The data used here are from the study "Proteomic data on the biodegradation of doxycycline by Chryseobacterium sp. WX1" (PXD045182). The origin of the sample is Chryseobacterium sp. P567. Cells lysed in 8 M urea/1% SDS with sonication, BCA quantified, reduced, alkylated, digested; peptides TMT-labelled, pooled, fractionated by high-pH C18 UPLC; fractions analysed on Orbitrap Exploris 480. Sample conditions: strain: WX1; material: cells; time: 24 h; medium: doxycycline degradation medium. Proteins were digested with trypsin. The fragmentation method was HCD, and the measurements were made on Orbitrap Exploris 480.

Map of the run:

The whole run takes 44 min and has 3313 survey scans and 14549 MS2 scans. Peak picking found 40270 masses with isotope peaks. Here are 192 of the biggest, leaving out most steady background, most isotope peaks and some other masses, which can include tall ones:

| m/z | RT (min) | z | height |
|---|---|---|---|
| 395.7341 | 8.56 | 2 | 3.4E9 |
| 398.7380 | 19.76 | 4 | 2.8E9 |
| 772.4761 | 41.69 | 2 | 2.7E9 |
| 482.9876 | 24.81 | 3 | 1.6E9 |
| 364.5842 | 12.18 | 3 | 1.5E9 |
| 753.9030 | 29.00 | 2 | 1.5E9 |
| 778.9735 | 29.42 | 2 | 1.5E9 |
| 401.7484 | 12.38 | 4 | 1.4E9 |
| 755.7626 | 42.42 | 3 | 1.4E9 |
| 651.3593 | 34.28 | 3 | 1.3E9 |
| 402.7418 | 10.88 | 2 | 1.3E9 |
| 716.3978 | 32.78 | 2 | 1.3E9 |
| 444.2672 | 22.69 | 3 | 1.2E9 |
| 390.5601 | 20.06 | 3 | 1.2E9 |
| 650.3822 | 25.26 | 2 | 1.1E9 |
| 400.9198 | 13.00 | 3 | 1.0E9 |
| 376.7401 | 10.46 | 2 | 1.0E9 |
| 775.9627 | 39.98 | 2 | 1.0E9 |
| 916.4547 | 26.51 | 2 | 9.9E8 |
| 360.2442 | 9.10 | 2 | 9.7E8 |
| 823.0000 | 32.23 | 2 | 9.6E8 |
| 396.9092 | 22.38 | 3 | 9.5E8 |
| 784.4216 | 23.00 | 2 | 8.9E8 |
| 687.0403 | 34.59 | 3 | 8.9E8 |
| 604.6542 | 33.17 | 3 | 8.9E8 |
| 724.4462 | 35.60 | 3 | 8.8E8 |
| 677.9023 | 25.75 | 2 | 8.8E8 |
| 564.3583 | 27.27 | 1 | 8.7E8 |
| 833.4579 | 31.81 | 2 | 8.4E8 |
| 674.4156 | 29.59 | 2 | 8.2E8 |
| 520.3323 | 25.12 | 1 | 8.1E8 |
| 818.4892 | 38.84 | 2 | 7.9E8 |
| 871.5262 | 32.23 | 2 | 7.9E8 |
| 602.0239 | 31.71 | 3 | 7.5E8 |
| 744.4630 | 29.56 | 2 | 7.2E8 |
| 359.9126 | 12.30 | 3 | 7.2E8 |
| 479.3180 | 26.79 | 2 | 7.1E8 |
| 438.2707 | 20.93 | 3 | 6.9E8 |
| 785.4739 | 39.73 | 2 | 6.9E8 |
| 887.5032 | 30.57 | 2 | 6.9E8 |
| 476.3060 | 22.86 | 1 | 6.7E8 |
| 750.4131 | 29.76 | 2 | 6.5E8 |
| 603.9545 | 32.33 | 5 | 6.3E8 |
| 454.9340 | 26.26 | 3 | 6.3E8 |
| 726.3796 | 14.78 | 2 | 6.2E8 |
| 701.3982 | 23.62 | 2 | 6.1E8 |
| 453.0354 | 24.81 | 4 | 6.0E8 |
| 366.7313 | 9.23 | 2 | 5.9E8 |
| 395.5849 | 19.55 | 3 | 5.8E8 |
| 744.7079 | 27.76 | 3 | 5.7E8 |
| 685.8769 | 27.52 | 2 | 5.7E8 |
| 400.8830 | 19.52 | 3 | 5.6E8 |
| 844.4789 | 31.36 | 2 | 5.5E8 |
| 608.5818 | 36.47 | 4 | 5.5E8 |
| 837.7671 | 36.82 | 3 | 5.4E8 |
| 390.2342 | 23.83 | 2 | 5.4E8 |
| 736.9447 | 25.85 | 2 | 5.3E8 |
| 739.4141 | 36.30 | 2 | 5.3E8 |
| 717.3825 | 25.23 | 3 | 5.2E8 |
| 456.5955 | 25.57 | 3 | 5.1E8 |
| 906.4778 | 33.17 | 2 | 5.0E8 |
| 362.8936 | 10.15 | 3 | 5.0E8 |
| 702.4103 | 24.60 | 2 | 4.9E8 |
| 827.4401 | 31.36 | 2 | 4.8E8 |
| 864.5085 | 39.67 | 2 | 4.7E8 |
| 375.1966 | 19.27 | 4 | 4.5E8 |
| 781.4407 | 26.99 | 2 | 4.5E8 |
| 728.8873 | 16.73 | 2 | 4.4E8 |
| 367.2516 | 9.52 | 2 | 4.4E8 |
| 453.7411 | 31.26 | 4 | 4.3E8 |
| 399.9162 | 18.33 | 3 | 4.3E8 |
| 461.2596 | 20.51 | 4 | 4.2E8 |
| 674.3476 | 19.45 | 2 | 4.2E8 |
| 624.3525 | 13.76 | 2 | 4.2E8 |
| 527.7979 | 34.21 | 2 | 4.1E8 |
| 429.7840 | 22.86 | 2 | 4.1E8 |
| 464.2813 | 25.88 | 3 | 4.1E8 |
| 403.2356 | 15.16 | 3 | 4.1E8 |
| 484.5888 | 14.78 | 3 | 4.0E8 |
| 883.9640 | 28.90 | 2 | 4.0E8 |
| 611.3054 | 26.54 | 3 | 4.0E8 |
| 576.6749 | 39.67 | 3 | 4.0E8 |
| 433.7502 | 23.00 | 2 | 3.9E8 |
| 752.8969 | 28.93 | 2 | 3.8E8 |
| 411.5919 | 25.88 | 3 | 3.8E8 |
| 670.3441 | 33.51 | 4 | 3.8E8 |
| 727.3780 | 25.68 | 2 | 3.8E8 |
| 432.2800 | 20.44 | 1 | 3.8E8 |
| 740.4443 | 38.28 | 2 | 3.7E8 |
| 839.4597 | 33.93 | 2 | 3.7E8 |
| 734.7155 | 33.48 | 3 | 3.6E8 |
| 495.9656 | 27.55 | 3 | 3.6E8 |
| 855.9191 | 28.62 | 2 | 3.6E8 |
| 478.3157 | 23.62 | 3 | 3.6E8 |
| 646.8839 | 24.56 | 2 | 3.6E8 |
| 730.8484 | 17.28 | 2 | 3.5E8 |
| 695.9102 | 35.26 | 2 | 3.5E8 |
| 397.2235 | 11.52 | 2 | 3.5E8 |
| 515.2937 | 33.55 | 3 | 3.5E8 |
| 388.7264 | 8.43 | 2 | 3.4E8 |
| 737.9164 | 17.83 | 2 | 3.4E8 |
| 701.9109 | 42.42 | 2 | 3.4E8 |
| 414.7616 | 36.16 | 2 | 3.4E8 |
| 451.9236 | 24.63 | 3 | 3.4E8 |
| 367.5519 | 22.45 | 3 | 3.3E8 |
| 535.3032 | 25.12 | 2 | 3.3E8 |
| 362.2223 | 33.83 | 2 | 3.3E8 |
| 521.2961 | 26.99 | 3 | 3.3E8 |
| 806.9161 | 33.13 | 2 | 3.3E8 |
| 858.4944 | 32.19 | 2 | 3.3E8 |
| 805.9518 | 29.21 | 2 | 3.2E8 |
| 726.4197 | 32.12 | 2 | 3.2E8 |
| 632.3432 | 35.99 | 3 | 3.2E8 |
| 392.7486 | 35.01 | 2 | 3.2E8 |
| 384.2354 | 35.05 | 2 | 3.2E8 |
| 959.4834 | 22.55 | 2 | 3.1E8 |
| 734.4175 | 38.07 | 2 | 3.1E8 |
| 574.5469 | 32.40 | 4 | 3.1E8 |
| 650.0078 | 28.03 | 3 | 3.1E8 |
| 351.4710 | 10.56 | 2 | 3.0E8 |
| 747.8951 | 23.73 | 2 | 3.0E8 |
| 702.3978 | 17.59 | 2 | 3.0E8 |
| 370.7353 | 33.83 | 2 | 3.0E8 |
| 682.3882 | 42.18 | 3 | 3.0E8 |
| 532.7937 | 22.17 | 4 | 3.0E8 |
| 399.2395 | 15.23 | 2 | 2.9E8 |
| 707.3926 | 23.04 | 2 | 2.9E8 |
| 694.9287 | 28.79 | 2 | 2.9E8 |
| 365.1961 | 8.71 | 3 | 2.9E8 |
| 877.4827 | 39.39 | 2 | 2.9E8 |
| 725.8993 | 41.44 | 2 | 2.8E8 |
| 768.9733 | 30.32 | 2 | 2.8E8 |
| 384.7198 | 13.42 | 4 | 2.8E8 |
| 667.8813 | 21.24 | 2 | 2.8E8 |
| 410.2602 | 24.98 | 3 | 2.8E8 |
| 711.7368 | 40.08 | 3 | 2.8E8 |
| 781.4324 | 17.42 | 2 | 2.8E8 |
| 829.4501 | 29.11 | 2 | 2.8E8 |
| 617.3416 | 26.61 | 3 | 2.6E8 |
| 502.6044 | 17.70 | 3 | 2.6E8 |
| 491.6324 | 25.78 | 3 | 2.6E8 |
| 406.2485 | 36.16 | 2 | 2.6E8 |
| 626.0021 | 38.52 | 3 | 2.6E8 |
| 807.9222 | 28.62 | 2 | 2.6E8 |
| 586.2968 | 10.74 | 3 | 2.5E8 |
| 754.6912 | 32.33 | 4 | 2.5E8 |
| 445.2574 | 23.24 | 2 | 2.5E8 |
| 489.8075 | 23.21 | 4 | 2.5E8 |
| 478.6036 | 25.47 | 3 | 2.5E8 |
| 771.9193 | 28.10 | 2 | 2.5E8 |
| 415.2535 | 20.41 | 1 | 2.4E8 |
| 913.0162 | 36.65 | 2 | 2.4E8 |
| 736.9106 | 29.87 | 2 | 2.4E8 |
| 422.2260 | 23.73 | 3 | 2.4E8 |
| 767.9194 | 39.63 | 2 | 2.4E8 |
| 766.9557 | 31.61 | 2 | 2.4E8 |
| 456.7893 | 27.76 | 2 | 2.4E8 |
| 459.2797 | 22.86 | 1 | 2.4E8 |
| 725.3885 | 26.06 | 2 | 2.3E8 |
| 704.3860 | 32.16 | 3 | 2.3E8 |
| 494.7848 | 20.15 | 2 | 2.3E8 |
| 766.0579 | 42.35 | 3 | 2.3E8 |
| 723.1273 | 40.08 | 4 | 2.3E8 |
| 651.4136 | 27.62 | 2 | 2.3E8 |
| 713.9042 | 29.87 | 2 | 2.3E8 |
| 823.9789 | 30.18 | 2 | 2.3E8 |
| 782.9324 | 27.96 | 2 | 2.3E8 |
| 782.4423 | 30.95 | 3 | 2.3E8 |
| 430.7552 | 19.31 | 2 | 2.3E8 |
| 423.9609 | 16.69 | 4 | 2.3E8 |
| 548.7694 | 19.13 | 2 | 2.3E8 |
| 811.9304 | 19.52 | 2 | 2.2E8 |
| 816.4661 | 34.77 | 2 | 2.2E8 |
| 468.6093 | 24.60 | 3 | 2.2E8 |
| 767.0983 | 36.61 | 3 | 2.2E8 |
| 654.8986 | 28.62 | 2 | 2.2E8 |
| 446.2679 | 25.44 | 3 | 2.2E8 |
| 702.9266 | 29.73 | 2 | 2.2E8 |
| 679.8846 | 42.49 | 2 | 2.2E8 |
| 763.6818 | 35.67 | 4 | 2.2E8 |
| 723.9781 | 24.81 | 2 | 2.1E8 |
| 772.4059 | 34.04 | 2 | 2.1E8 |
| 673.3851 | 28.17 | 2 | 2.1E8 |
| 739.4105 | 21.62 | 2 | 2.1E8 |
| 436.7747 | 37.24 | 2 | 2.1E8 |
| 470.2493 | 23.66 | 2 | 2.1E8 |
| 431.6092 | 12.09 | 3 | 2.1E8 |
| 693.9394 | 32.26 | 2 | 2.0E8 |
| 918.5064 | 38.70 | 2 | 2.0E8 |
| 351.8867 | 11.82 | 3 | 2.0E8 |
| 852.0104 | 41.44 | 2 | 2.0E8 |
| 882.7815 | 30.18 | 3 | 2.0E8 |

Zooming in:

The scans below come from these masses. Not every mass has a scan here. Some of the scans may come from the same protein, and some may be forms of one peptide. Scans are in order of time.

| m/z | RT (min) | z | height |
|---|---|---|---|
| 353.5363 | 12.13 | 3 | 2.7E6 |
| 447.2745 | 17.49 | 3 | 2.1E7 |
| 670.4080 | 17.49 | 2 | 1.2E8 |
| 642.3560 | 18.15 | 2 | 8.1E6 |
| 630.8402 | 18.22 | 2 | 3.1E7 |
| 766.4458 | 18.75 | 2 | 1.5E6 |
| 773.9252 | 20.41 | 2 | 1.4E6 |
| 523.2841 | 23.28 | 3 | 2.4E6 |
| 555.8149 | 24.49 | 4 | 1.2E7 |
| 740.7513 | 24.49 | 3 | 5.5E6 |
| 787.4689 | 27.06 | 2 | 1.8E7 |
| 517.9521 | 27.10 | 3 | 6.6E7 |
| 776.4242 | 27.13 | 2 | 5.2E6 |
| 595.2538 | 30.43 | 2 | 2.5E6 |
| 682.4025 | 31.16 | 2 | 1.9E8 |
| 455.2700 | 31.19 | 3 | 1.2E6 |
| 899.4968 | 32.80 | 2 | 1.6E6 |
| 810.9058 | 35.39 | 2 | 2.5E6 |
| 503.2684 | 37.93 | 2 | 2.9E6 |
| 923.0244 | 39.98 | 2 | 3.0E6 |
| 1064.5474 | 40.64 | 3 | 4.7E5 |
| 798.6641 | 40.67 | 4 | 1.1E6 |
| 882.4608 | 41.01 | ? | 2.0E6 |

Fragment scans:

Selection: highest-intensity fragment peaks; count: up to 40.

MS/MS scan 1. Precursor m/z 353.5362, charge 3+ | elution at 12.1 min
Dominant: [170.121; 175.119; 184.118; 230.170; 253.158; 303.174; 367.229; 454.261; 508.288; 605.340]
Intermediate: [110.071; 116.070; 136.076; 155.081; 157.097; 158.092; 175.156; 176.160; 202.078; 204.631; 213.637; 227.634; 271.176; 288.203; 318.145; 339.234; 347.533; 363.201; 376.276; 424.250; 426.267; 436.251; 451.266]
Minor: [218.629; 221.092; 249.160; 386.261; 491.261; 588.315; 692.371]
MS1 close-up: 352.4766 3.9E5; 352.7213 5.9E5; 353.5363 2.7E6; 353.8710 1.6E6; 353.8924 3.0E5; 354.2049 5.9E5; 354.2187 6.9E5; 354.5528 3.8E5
Suggested sequence: [TMT6plex]-HSPGYLR (confidence 0.99)
Source protein: Endothelin-converting protein (AOB46_20815, A0A0N0IU39, Chryseobacterium indologenes)
Fragment ions: imm(H) = 110.071, imm(Y) = 136.076, internal PG = 155.081, y1-17 = 158.092, y1 = 175.119, b1(2+) = 184.118, b2-18(2+) = 218.629, internal GY = 221.092, b2(2+) = 227.634, intact tag = 230.170, y2-17 = 271.176, y2 = 288.203, y5(2+) = 303.174, internal PGY = 318.145, a1 = 339.234, p-18(3+) = 347.533, b1 = 367.229, a2 = 426.267, b2-18 = 436.251, y3 = 451.266, b2 = 454.261, y4-17 = 491.261, y4 = 508.288, y5-17 = 588.315, y5 = 605.340, y6 = 692.371

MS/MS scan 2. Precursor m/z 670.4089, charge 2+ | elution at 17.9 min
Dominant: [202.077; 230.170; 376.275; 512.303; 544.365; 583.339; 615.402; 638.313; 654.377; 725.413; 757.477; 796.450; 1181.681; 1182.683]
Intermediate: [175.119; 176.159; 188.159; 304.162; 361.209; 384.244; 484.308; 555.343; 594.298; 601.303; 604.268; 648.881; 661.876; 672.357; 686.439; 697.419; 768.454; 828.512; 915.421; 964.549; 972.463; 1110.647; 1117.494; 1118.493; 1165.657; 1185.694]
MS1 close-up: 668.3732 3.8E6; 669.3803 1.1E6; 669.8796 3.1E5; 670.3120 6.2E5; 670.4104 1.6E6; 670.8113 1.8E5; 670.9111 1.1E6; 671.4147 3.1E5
Suggested sequence: [TMT6plex]-PGQAAAAPAK[TMT6plex] (confidence 0.99)
Source protein: Small ribosomal subunit protein uS12 (rpsL, A0A0N1KSB0, Chryseobacterium indologenes)
Fragment ions: intact tag = 230.170, y1 = 376.275, b2 = 384.244, a3 = 484.308, b3 = 512.303, y3 = 544.365, a4 = 555.343, b4 = 583.339, y4 = 615.402, b5 = 654.377, y5 = 686.439, a6 = 697.419, b6 = 725.413, y6 = 757.477, a7 = 768.454, b7 = 796.450, y7 = 828.512, b9 = 964.549

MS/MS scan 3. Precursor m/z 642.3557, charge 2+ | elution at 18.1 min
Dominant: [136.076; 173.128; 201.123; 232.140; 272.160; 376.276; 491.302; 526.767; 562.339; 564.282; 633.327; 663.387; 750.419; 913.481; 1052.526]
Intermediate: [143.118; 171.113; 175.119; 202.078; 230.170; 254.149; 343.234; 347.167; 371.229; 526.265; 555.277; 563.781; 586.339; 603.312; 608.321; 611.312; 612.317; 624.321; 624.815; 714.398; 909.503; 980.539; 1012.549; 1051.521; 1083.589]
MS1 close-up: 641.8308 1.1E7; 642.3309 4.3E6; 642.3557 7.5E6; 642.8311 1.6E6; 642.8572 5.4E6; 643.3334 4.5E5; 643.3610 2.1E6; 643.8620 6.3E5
Suggested sequence: TVAVYSTADK[TMT6plex] (confidence 0.99)
Source protein: Biotin carboxylase (accC, A0A1Z3W569, Chryseobacterium indologenes)
Fragment ions: imm(Y) = 136.076, internal VA-28 = 143.118, internal VA = 171.113, a2 = 173.128, b2 = 201.123, intact tag = 230.170, b3-18 = 254.149, b3 = 272.160, a4 = 343.234, b4 = 371.229, y1 = 376.276, y2 = 491.302, y3 = 562.339, b6-18 = 603.312, y4 = 663.387, y5 = 750.419, y6 = 913.481, y7 = 1012.549, y8 = 1083.589

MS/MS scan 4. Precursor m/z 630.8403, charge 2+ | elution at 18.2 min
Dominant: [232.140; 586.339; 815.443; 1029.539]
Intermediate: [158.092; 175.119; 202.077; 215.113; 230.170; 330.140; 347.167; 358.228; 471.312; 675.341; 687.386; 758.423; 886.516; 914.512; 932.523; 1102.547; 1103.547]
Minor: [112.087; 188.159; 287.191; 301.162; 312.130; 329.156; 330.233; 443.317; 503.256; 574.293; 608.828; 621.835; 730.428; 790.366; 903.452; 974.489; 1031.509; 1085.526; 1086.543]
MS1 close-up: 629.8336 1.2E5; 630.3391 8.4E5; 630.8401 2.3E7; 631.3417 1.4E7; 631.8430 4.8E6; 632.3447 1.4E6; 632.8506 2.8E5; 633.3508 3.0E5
Suggested sequence: [TMT6plex]-GALDTAGVN[Deamidated]GR (confidence 0.99)
Source protein: Small ribosomal subunit protein uS12 (rpsL, A0A0N1KSB0, Chryseobacterium indologenes)
Fragment ions: imm(R-17) = 112.087, y1-17 = 158.092, y1 = 175.119, y2-17 = 215.113, intact tag = 230.170, y2 = 232.140, b1 = 287.191, y3-18 = 329.156, y3-17 = 330.140, a2 = 330.233, y3 = 347.167, b2 = 358.228, a3 = 443.317, b3 = 471.312, y5 = 503.256, y6 = 574.293, b4 = 586.339, p-18(2+) = 621.835, y7 = 675.341, b5 = 687.386, a6 = 730.428, b6 = 758.423, y8 = 790.366, b7 = 815.443, a8 = 886.516, y9 = 903.452, b8 = 914.512, y10 = 974.489, b9 = 1029.539

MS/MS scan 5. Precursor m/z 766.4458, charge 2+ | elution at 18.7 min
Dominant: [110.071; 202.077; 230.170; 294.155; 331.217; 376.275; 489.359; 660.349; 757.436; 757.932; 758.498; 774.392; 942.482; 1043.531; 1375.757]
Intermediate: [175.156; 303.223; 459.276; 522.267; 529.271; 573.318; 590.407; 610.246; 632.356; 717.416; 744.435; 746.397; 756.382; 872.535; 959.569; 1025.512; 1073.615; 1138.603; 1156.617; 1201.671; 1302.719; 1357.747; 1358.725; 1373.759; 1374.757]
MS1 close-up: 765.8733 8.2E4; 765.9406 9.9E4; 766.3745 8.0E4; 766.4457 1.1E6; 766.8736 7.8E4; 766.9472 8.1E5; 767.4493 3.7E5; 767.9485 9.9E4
Suggested sequence: [TMT6plex]-TQNSNPATIK[TMT6plex] (confidence 0.99)
Source protein: T9SS type A sorting domain-containing protein (EU348_01575, A0A411DHQ3, Chryseobacterium indologenes)
Fragment ions: intact tag = 230.170, a1 = 303.223, b1 = 331.217, y1 = 376.275, b2 = 459.276, y2 = 489.359, b3 = 573.318, y3 = 590.407, a4 = 632.356, b4 = 660.349, a5 = 746.397, b5-18 = 756.382, p-18(2+) = 757.436, p-17(2+) = 757.932, y5 = 758.498, b5 = 774.392, y6 = 872.535, b7 = 942.482, y7 = 959.569, b8-18 = 1025.512, b8 = 1043.531, y8 = 1073.615, b9-18 = 1138.603, b9 = 1156.617, y9 = 1201.671

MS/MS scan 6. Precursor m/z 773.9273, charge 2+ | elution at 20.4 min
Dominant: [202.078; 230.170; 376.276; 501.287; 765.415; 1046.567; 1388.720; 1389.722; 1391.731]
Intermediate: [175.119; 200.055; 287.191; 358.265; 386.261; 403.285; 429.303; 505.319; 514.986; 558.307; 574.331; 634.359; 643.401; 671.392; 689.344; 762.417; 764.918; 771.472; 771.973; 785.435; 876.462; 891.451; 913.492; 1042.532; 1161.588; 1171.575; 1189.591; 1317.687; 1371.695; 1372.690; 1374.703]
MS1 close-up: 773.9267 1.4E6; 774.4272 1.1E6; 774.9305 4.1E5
Suggested sequence: [TMT6plex]-GVDGINQEEK[TMT6plex] (confidence 0.99)
Source protein: Acyl-ACP desaturase (EG352_01820, A0A1Z3W039, Chryseobacterium indologenes)
Fragment ions: intact tag = 230.170, b1 = 287.191, a2 = 358.265, y1 = 376.276, b2 = 386.261, b3 = 501.287, y2 = 505.319, b4 = 558.307, y3 = 634.359, b5 = 671.392, y4 = 762.417, p-18(2+) = 764.918, p-17(2+) = 765.415, b6 = 785.435, y5 = 876.462, b7 = 913.492, b8 = 1042.532, y7 = 1046.567, y8 = 1161.588, b9 = 1171.575

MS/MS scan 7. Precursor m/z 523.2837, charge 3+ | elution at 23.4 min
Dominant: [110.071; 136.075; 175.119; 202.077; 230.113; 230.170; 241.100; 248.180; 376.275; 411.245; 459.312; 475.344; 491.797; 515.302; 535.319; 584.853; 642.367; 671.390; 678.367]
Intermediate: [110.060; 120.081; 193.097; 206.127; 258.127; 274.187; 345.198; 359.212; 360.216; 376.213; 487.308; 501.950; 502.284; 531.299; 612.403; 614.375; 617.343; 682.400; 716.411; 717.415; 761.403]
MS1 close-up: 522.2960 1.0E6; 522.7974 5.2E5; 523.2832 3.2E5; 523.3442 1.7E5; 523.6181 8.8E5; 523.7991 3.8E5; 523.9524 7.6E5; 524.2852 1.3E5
Suggested sequence: [TMT6plex]-GEVYMM[Oxidation]HVK[TMT6plex] (confidence 0.60); or [TMT6plex]-GEVYM[Oxidation]MHVK[TMT6plex] (confidence 0.35)
The doubt is over which residue is modified.
Source protein: Uncharacterized protein (EU348_18085, A0A411DRI6, Chryseobacterium indologenes)
Fragment ions, taking the likeliest candidate: imm(H) = 110.071, imm(Y) = 136.075, intact tag = 230.170, y1 = 376.275, y2 = 475.344, a3 = 487.308, p-64(3+) = 501.950, p-64(3+) isotope = 502.284, b3 = 515.302, y3 = 612.403, b4 = 678.367

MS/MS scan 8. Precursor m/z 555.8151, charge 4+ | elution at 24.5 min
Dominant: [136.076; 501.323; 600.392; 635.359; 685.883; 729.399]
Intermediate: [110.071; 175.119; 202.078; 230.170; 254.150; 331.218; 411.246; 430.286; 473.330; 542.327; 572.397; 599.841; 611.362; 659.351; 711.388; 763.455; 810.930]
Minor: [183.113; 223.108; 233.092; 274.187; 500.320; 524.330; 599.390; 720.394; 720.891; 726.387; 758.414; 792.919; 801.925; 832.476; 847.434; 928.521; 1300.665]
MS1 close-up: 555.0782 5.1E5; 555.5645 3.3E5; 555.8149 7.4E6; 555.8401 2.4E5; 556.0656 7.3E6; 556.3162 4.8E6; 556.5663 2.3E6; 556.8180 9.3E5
Suggested sequence: [TMT6plex]-TVAVYSTADK[TMT6plex]DSLHVR (confidence 0.99)
Source protein: Biotin carboxylase (accC, A0A1Z3W569, Chryseobacterium indologenes)
Fragment ions: imm(H) = 110.071, imm(Y) = 136.076, y1 = 175.119, intact tag = 230.170, y2 = 274.187, b1 = 331.218, y3 = 411.246, b2 = 430.286, a3 = 473.330, b3 = 501.323, y4 = 524.330, y7(2+) = 542.327, a4 = 572.397, y8(2+) = 599.841, b4 = 600.392, y5 = 611.362, y9(2+) = 635.359, y10(2+) = 685.883, y11-18(2+) = 720.394, y11-17(2+) = 720.891, y6 = 726.387, y11(2+) = 729.399, b5 = 763.455, y12-18(2+) = 801.925, y12(2+) = 810.930, b6-18 = 832.476

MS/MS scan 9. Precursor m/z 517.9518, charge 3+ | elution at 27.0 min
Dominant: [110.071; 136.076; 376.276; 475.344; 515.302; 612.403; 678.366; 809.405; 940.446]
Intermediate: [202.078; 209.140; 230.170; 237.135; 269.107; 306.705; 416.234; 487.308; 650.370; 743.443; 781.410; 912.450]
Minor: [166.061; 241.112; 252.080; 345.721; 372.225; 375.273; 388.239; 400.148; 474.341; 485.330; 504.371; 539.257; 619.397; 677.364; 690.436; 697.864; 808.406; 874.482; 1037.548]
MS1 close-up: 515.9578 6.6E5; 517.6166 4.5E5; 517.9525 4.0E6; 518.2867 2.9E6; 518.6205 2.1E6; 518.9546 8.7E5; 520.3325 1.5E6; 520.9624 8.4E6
Suggested sequence: [TMT6plex]-GEVYMMHVK[TMT6plex] (confidence 0.99)
Source protein: Uncharacterized protein (EU348_18085, A0A411DRI6, Chryseobacterium indologenes)
Fragment ions: imm(H) = 110.071, imm(Y) = 136.076, internal HV-28 = 209.140, intact tag = 230.170, internal HV = 237.135, internal MH-28 = 241.112, internal MH = 269.107, y3(2+) = 306.705, y4(2+) = 372.225, y1 = 376.276, a2 = 388.239, internal MMH = 400.148, b2 = 416.234, y2 = 475.344, a3 = 487.308, b3 = 515.302, b7(2+) = 539.257, y3 = 612.403, a4 = 650.370, b4 = 678.366, y4 = 743.443, a5 = 781.410, b5 = 809.405, y5 = 874.482, a6 = 912.450, b6 = 940.446, y6 = 1037.548

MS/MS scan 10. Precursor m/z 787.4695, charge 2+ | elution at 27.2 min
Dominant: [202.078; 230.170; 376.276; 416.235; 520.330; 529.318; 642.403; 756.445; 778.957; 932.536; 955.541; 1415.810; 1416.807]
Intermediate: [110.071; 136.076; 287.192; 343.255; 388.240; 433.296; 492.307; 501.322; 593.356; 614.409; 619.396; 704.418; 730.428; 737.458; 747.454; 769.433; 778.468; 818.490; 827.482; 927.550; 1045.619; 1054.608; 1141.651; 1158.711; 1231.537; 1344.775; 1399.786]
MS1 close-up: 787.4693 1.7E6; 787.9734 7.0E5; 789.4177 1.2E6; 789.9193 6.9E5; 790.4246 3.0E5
Suggested sequence: [TMT6plex]-GELINAQVSGK[TMT6plex] (confidence 0.99)
Source protein: Decaprenyl-phosphate phosphoribosyltransferase (EG352_20965, A0A1Z3VX99, Chryseobacterium indologenes)
Fragment ions: intact tag = 230.170, b1 = 287.192, y1 = 376.276, a2 = 388.240, b2 = 416.235, y2 = 433.296, a3 = 501.322, y3 = 520.330, b3 = 529.318, a4 = 614.409, y4 = 619.396, b4 = 642.403, y5-17 = 730.428, y5 = 747.454, b5 = 756.445, p-18(2+) = 778.468, p-17(2+) = 778.957, y6 = 818.490, b6 = 827.482, a7 = 927.550, y7 = 932.536, b7 = 955.541, y8 = 1045.619, b8 = 1054.608, b9 = 1141.651, y9 = 1158.711

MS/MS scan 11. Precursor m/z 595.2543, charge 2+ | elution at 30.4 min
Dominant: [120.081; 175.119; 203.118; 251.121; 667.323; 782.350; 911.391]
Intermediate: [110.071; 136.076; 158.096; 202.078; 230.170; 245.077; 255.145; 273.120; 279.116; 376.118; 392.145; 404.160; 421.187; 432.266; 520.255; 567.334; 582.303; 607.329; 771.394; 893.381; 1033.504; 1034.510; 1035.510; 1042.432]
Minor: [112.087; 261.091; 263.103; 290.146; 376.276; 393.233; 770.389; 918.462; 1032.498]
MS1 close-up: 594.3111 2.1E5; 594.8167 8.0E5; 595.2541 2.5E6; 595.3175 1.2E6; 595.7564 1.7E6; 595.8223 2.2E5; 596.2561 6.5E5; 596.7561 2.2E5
Suggested sequence: FMEDFVMDR (confidence 0.99)
Source protein: Biotin carboxylase (accC, A0A1Z3W569, Chryseobacterium indologenes)
Fragment ions: imm(R-17) = 112.087, imm(F) = 120.081, y1 = 175.119, internal ED = 245.077, a2 = 251.121, internal ME = 261.091, internal DF = 263.103, y2-17 = 273.120, b2 = 279.116, y2 = 290.146, internal MED = 376.118, internal EDF = 392.145, y3-17 = 404.160, y3 = 421.187, y4 = 520.255, y5 = 667.323, y6 = 782.350, y7-18 = 893.381, y7 = 911.391, y8 = 1042.432

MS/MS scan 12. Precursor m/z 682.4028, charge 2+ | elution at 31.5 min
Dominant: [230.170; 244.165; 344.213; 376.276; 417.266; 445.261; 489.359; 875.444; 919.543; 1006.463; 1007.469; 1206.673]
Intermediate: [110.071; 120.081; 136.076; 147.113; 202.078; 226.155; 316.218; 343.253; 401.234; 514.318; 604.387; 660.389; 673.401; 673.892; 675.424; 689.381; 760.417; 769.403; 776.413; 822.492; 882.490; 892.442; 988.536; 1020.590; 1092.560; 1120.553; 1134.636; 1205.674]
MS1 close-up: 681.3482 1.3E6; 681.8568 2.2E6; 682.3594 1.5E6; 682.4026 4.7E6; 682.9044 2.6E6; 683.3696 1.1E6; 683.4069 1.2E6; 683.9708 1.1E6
Suggested sequence: [TMT6plex]-NTPFADIK[TMT6plex] (confidence 0.99)
Source protein: Uncharacterized protein (EU348_18085, A0A411DRI6, Chryseobacterium indologenes)
Fragment ions: imm(F) = 120.081, intact tag = 230.170, a1 = 316.218, b1 = 344.213, y1 = 376.276, a2 = 417.266, b2 = 445.261, y2 = 489.359, a3 = 514.318, y3 = 604.387, p-18(2+) = 673.401, p-17(2+) = 673.892, y4 = 675.424, b4 = 689.381, b5 = 760.417, y5 = 822.492, b6 = 875.444, y6 = 919.543, b7 = 988.536, y7 = 1020.590

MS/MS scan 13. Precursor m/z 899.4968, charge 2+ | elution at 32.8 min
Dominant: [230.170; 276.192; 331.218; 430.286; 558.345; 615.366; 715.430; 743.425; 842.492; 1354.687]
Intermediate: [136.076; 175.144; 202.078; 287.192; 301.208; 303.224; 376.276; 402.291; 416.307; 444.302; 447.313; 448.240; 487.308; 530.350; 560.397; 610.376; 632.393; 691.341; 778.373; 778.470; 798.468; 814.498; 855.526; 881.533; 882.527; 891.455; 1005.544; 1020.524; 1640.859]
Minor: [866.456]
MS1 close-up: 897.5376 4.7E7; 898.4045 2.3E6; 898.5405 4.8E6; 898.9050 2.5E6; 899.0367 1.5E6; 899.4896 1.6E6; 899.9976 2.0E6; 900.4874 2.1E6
Suggested sequence: [TMT6plex]-TIPSNYDSMIAK[TMT6plex] (confidence 0.99)
Source protein: Biotin carboxylase (accC, A0A1Z3W569, Chryseobacterium indologenes)
Fragment ions: imm(Y) = 136.076, intact tag = 230.170, a1 = 303.224, b1 = 331.218, y1 = 376.276, a2 = 416.307, y2-17 = 430.286, b2 = 444.302, y2 = 447.313, y3 = 560.397, b4-18 = 610.376, y5 = 778.470, b7 = 1020.524, y10 = 1354.687

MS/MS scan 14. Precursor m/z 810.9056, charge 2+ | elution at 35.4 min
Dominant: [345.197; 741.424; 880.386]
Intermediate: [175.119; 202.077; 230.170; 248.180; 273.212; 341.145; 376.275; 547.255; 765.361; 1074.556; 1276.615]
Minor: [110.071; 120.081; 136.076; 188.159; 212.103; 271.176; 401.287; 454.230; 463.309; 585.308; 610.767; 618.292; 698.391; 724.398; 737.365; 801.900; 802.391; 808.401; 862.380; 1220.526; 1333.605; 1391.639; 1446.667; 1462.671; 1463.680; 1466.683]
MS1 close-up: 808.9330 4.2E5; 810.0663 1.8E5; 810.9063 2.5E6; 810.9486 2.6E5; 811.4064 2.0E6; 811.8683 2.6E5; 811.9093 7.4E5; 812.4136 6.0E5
Suggested sequence: [TMT6plex]-N[Deamidated]SDAFDPNELLR (confidence 0.99)
Source protein: DUF255 domain-containing protein (EU348_04125, A0A411DJ40, Chryseobacterium indologenes)
Fragment ions: imm(F) = 120.081, y1 = 175.119, internal PN = 212.103, intact tag = 230.170, y2-17 = 271.176, internal PNE = 341.145, b1 = 345.197, y3 = 401.287, internal PNEL = 454.230, b3 = 547.255, b4 = 618.292, y6-17 = 724.398, a5 = 737.365, y6 = 741.424, b5 = 765.361, p-18(2+) = 801.900, p-17(2+) = 802.391, b6-18 = 862.380, b6 = 880.386, y9 = 1074.556, b9 = 1220.526, y11 = 1276.615, b10 = 1333.605

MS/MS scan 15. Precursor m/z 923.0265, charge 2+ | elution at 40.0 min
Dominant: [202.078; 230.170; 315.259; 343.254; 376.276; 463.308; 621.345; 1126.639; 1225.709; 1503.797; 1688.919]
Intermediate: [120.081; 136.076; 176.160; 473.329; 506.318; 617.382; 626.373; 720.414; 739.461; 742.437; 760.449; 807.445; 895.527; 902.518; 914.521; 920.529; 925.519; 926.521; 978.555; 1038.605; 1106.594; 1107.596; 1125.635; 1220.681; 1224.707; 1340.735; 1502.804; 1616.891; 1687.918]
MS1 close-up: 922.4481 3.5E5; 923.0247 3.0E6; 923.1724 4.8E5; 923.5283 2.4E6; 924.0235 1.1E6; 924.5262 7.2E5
Suggested sequence: [TMT6plex]-IYDVSLGELYSK[TMT6plex] (confidence 0.99)
Source protein: Glycosyl hydrolase (EU348_21400, A0A411DT65, Chryseobacterium indologenes)
Fragment ions: imm(Y) = 136.076, intact tag = 230.170, a1 = 315.259, b1 = 343.254, y1 = 376.276, y2 = 463.308, b2 = 506.318, b3 = 621.345, y3 = 626.373, b4 = 720.414, y4 = 739.461, b5 = 807.445, b6-18 = 902.518, b6 = 920.529, y6 = 925.519, y6 isotope = 926.521, y7 = 1038.605, b8 = 1106.594, b8 isotope = 1107.596, y8 = 1125.635, y9 = 1224.707, y11 = 1502.804

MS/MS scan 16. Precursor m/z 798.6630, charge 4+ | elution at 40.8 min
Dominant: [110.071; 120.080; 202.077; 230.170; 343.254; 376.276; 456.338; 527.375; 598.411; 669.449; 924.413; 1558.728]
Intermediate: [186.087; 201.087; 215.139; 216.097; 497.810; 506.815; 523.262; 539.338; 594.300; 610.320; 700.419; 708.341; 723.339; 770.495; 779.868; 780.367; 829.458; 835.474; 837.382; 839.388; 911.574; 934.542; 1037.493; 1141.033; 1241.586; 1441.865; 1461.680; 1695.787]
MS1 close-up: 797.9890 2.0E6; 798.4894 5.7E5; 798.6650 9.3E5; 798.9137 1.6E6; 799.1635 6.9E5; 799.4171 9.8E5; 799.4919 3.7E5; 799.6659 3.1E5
Suggested sequence: [TMT6plex]-IIAAAEITNADAIHPGYGFLSENANFSR (confidence 0.99)
Source protein: Biotin carboxylase (accC, A0A1Z3W569, Chryseobacterium indologenes)
Fragment ions: imm(H) = 110.071, imm(F) = 120.080, internal NA = 186.087, internal AE = 201.087, internal IT = 215.139, internal TN = 216.097, intact tag = 230.170, b1 = 343.254, b2 = 456.338, y4 = 523.262, b3 = 527.375, y5 = 594.300, b4 = 598.411, b5 = 669.449, y6 = 708.341, y14(2+) = 779.868, y14(2+) isotope = 780.367, y7 = 837.382, y15-18(2+) = 839.388, b7 = 911.574, y8 = 924.413, y9 = 1037.493, y21(2+) = 1141.033, y11 = 1241.586, y13 = 1461.680, y14 = 1558.728, y15 = 1695.787

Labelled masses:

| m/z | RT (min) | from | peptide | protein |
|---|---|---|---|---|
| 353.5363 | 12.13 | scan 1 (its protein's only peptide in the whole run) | [TMT6plex]-HSPGYLR | Endothelin-converting protein (A0A0N0IU39) (rests on one peptide) |
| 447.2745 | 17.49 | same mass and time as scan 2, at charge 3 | [TMT6plex]-PGQAAAAPAK[TMT6plex] | rpsL |
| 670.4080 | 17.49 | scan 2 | [TMT6plex]-PGQAAAAPAK[TMT6plex] | rpsL |
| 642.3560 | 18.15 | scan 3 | TVAVYSTADK[TMT6plex] | accC |
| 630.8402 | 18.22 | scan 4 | [TMT6plex]-GALDTAGVN[Deamidated]GR | rpsL |
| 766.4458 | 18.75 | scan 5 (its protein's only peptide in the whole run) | [TMT6plex]-TQNSNPATIK[TMT6plex] | T9SS type A sorting domain-containing protein (A0A411DHQ3) (rests on one peptide) |
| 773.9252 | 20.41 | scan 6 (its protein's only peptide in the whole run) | [TMT6plex]-GVDGINQEEK[TMT6plex] | Acyl-ACP desaturase (A0A1Z3W039) (rests on one peptide) |
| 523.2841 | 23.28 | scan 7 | [TMT6plex]-GEVYMM[Oxidation]HVK[TMT6plex] (site uncertain) | Uncharacterized protein (A0A411DRI6) |
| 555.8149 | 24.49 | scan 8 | [TMT6plex]-TVAVYSTADK[TMT6plex]DSLHVR | accC |
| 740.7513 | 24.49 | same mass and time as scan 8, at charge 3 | [TMT6plex]-TVAVYSTADK[TMT6plex]DSLHVR | accC |
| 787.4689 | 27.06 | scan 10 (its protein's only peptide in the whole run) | [TMT6plex]-GELINAQVSGK[TMT6plex] | Decaprenyl-phosphate phosphoribosyltransferase (A0A1Z3VX99) (rests on one peptide) |
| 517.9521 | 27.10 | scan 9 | [TMT6plex]-GEVYMMHVK[TMT6plex] | Uncharacterized protein (A0A411DRI6) |
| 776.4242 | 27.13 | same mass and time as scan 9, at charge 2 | [TMT6plex]-GEVYMMHVK[TMT6plex] | Uncharacterized protein (A0A411DRI6) |
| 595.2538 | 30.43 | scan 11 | FMEDFVMDR | accC |
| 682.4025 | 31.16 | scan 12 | [TMT6plex]-NTPFADIK[TMT6plex] | Uncharacterized protein (A0A411DRI6) |
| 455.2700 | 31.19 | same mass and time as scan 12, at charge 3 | [TMT6plex]-NTPFADIK[TMT6plex] | Uncharacterized protein (A0A411DRI6) |
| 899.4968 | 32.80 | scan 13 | [TMT6plex]-TIPSNYDSMIAK[TMT6plex] | accC |
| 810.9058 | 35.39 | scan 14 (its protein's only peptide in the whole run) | [TMT6plex]-N[Deamidated]SDAFDPNELLR | DUF255 domain-containing protein (A0A411DJ40) (rests on one peptide) |
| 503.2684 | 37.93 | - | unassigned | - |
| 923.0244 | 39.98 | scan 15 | [TMT6plex]-IYDVSLGELYSK[TMT6plex] | Glycosyl hydrolase (A0A411DT65) |
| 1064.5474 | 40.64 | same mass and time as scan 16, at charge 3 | [TMT6plex]-IIAAAEITNADAIHPGYGFLSENANFSR | accC |
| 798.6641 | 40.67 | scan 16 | [TMT6plex]-IIAAAEITNADAIHPGYGFLSENANFSR | accC |
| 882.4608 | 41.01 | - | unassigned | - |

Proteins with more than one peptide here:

- Scans 2 and 4: 2 peptides of Small ribosomal subunit protein uS12 (rpsL, A0A0N1KSB0, Chryseobacterium indologenes). These scans cover residues 100-110 and 124-133 of its 137 residues.
- Scans 3, 8, 11, 13 and 16: 5 peptides of Biotin carboxylase (accC, A0A1Z3W569, Chryseobacterium indologenes). These scans cover residues 28-43, 66-93, 375-386 and 438-446 of its 451 residues.
- Scans 7, 9 and 12: 2 peptides of Uncharacterized protein (EU348_18085, A0A411DRI6, Chryseobacterium indologenes). These scans cover residues 352-359 and 392-400 of its 563 residues.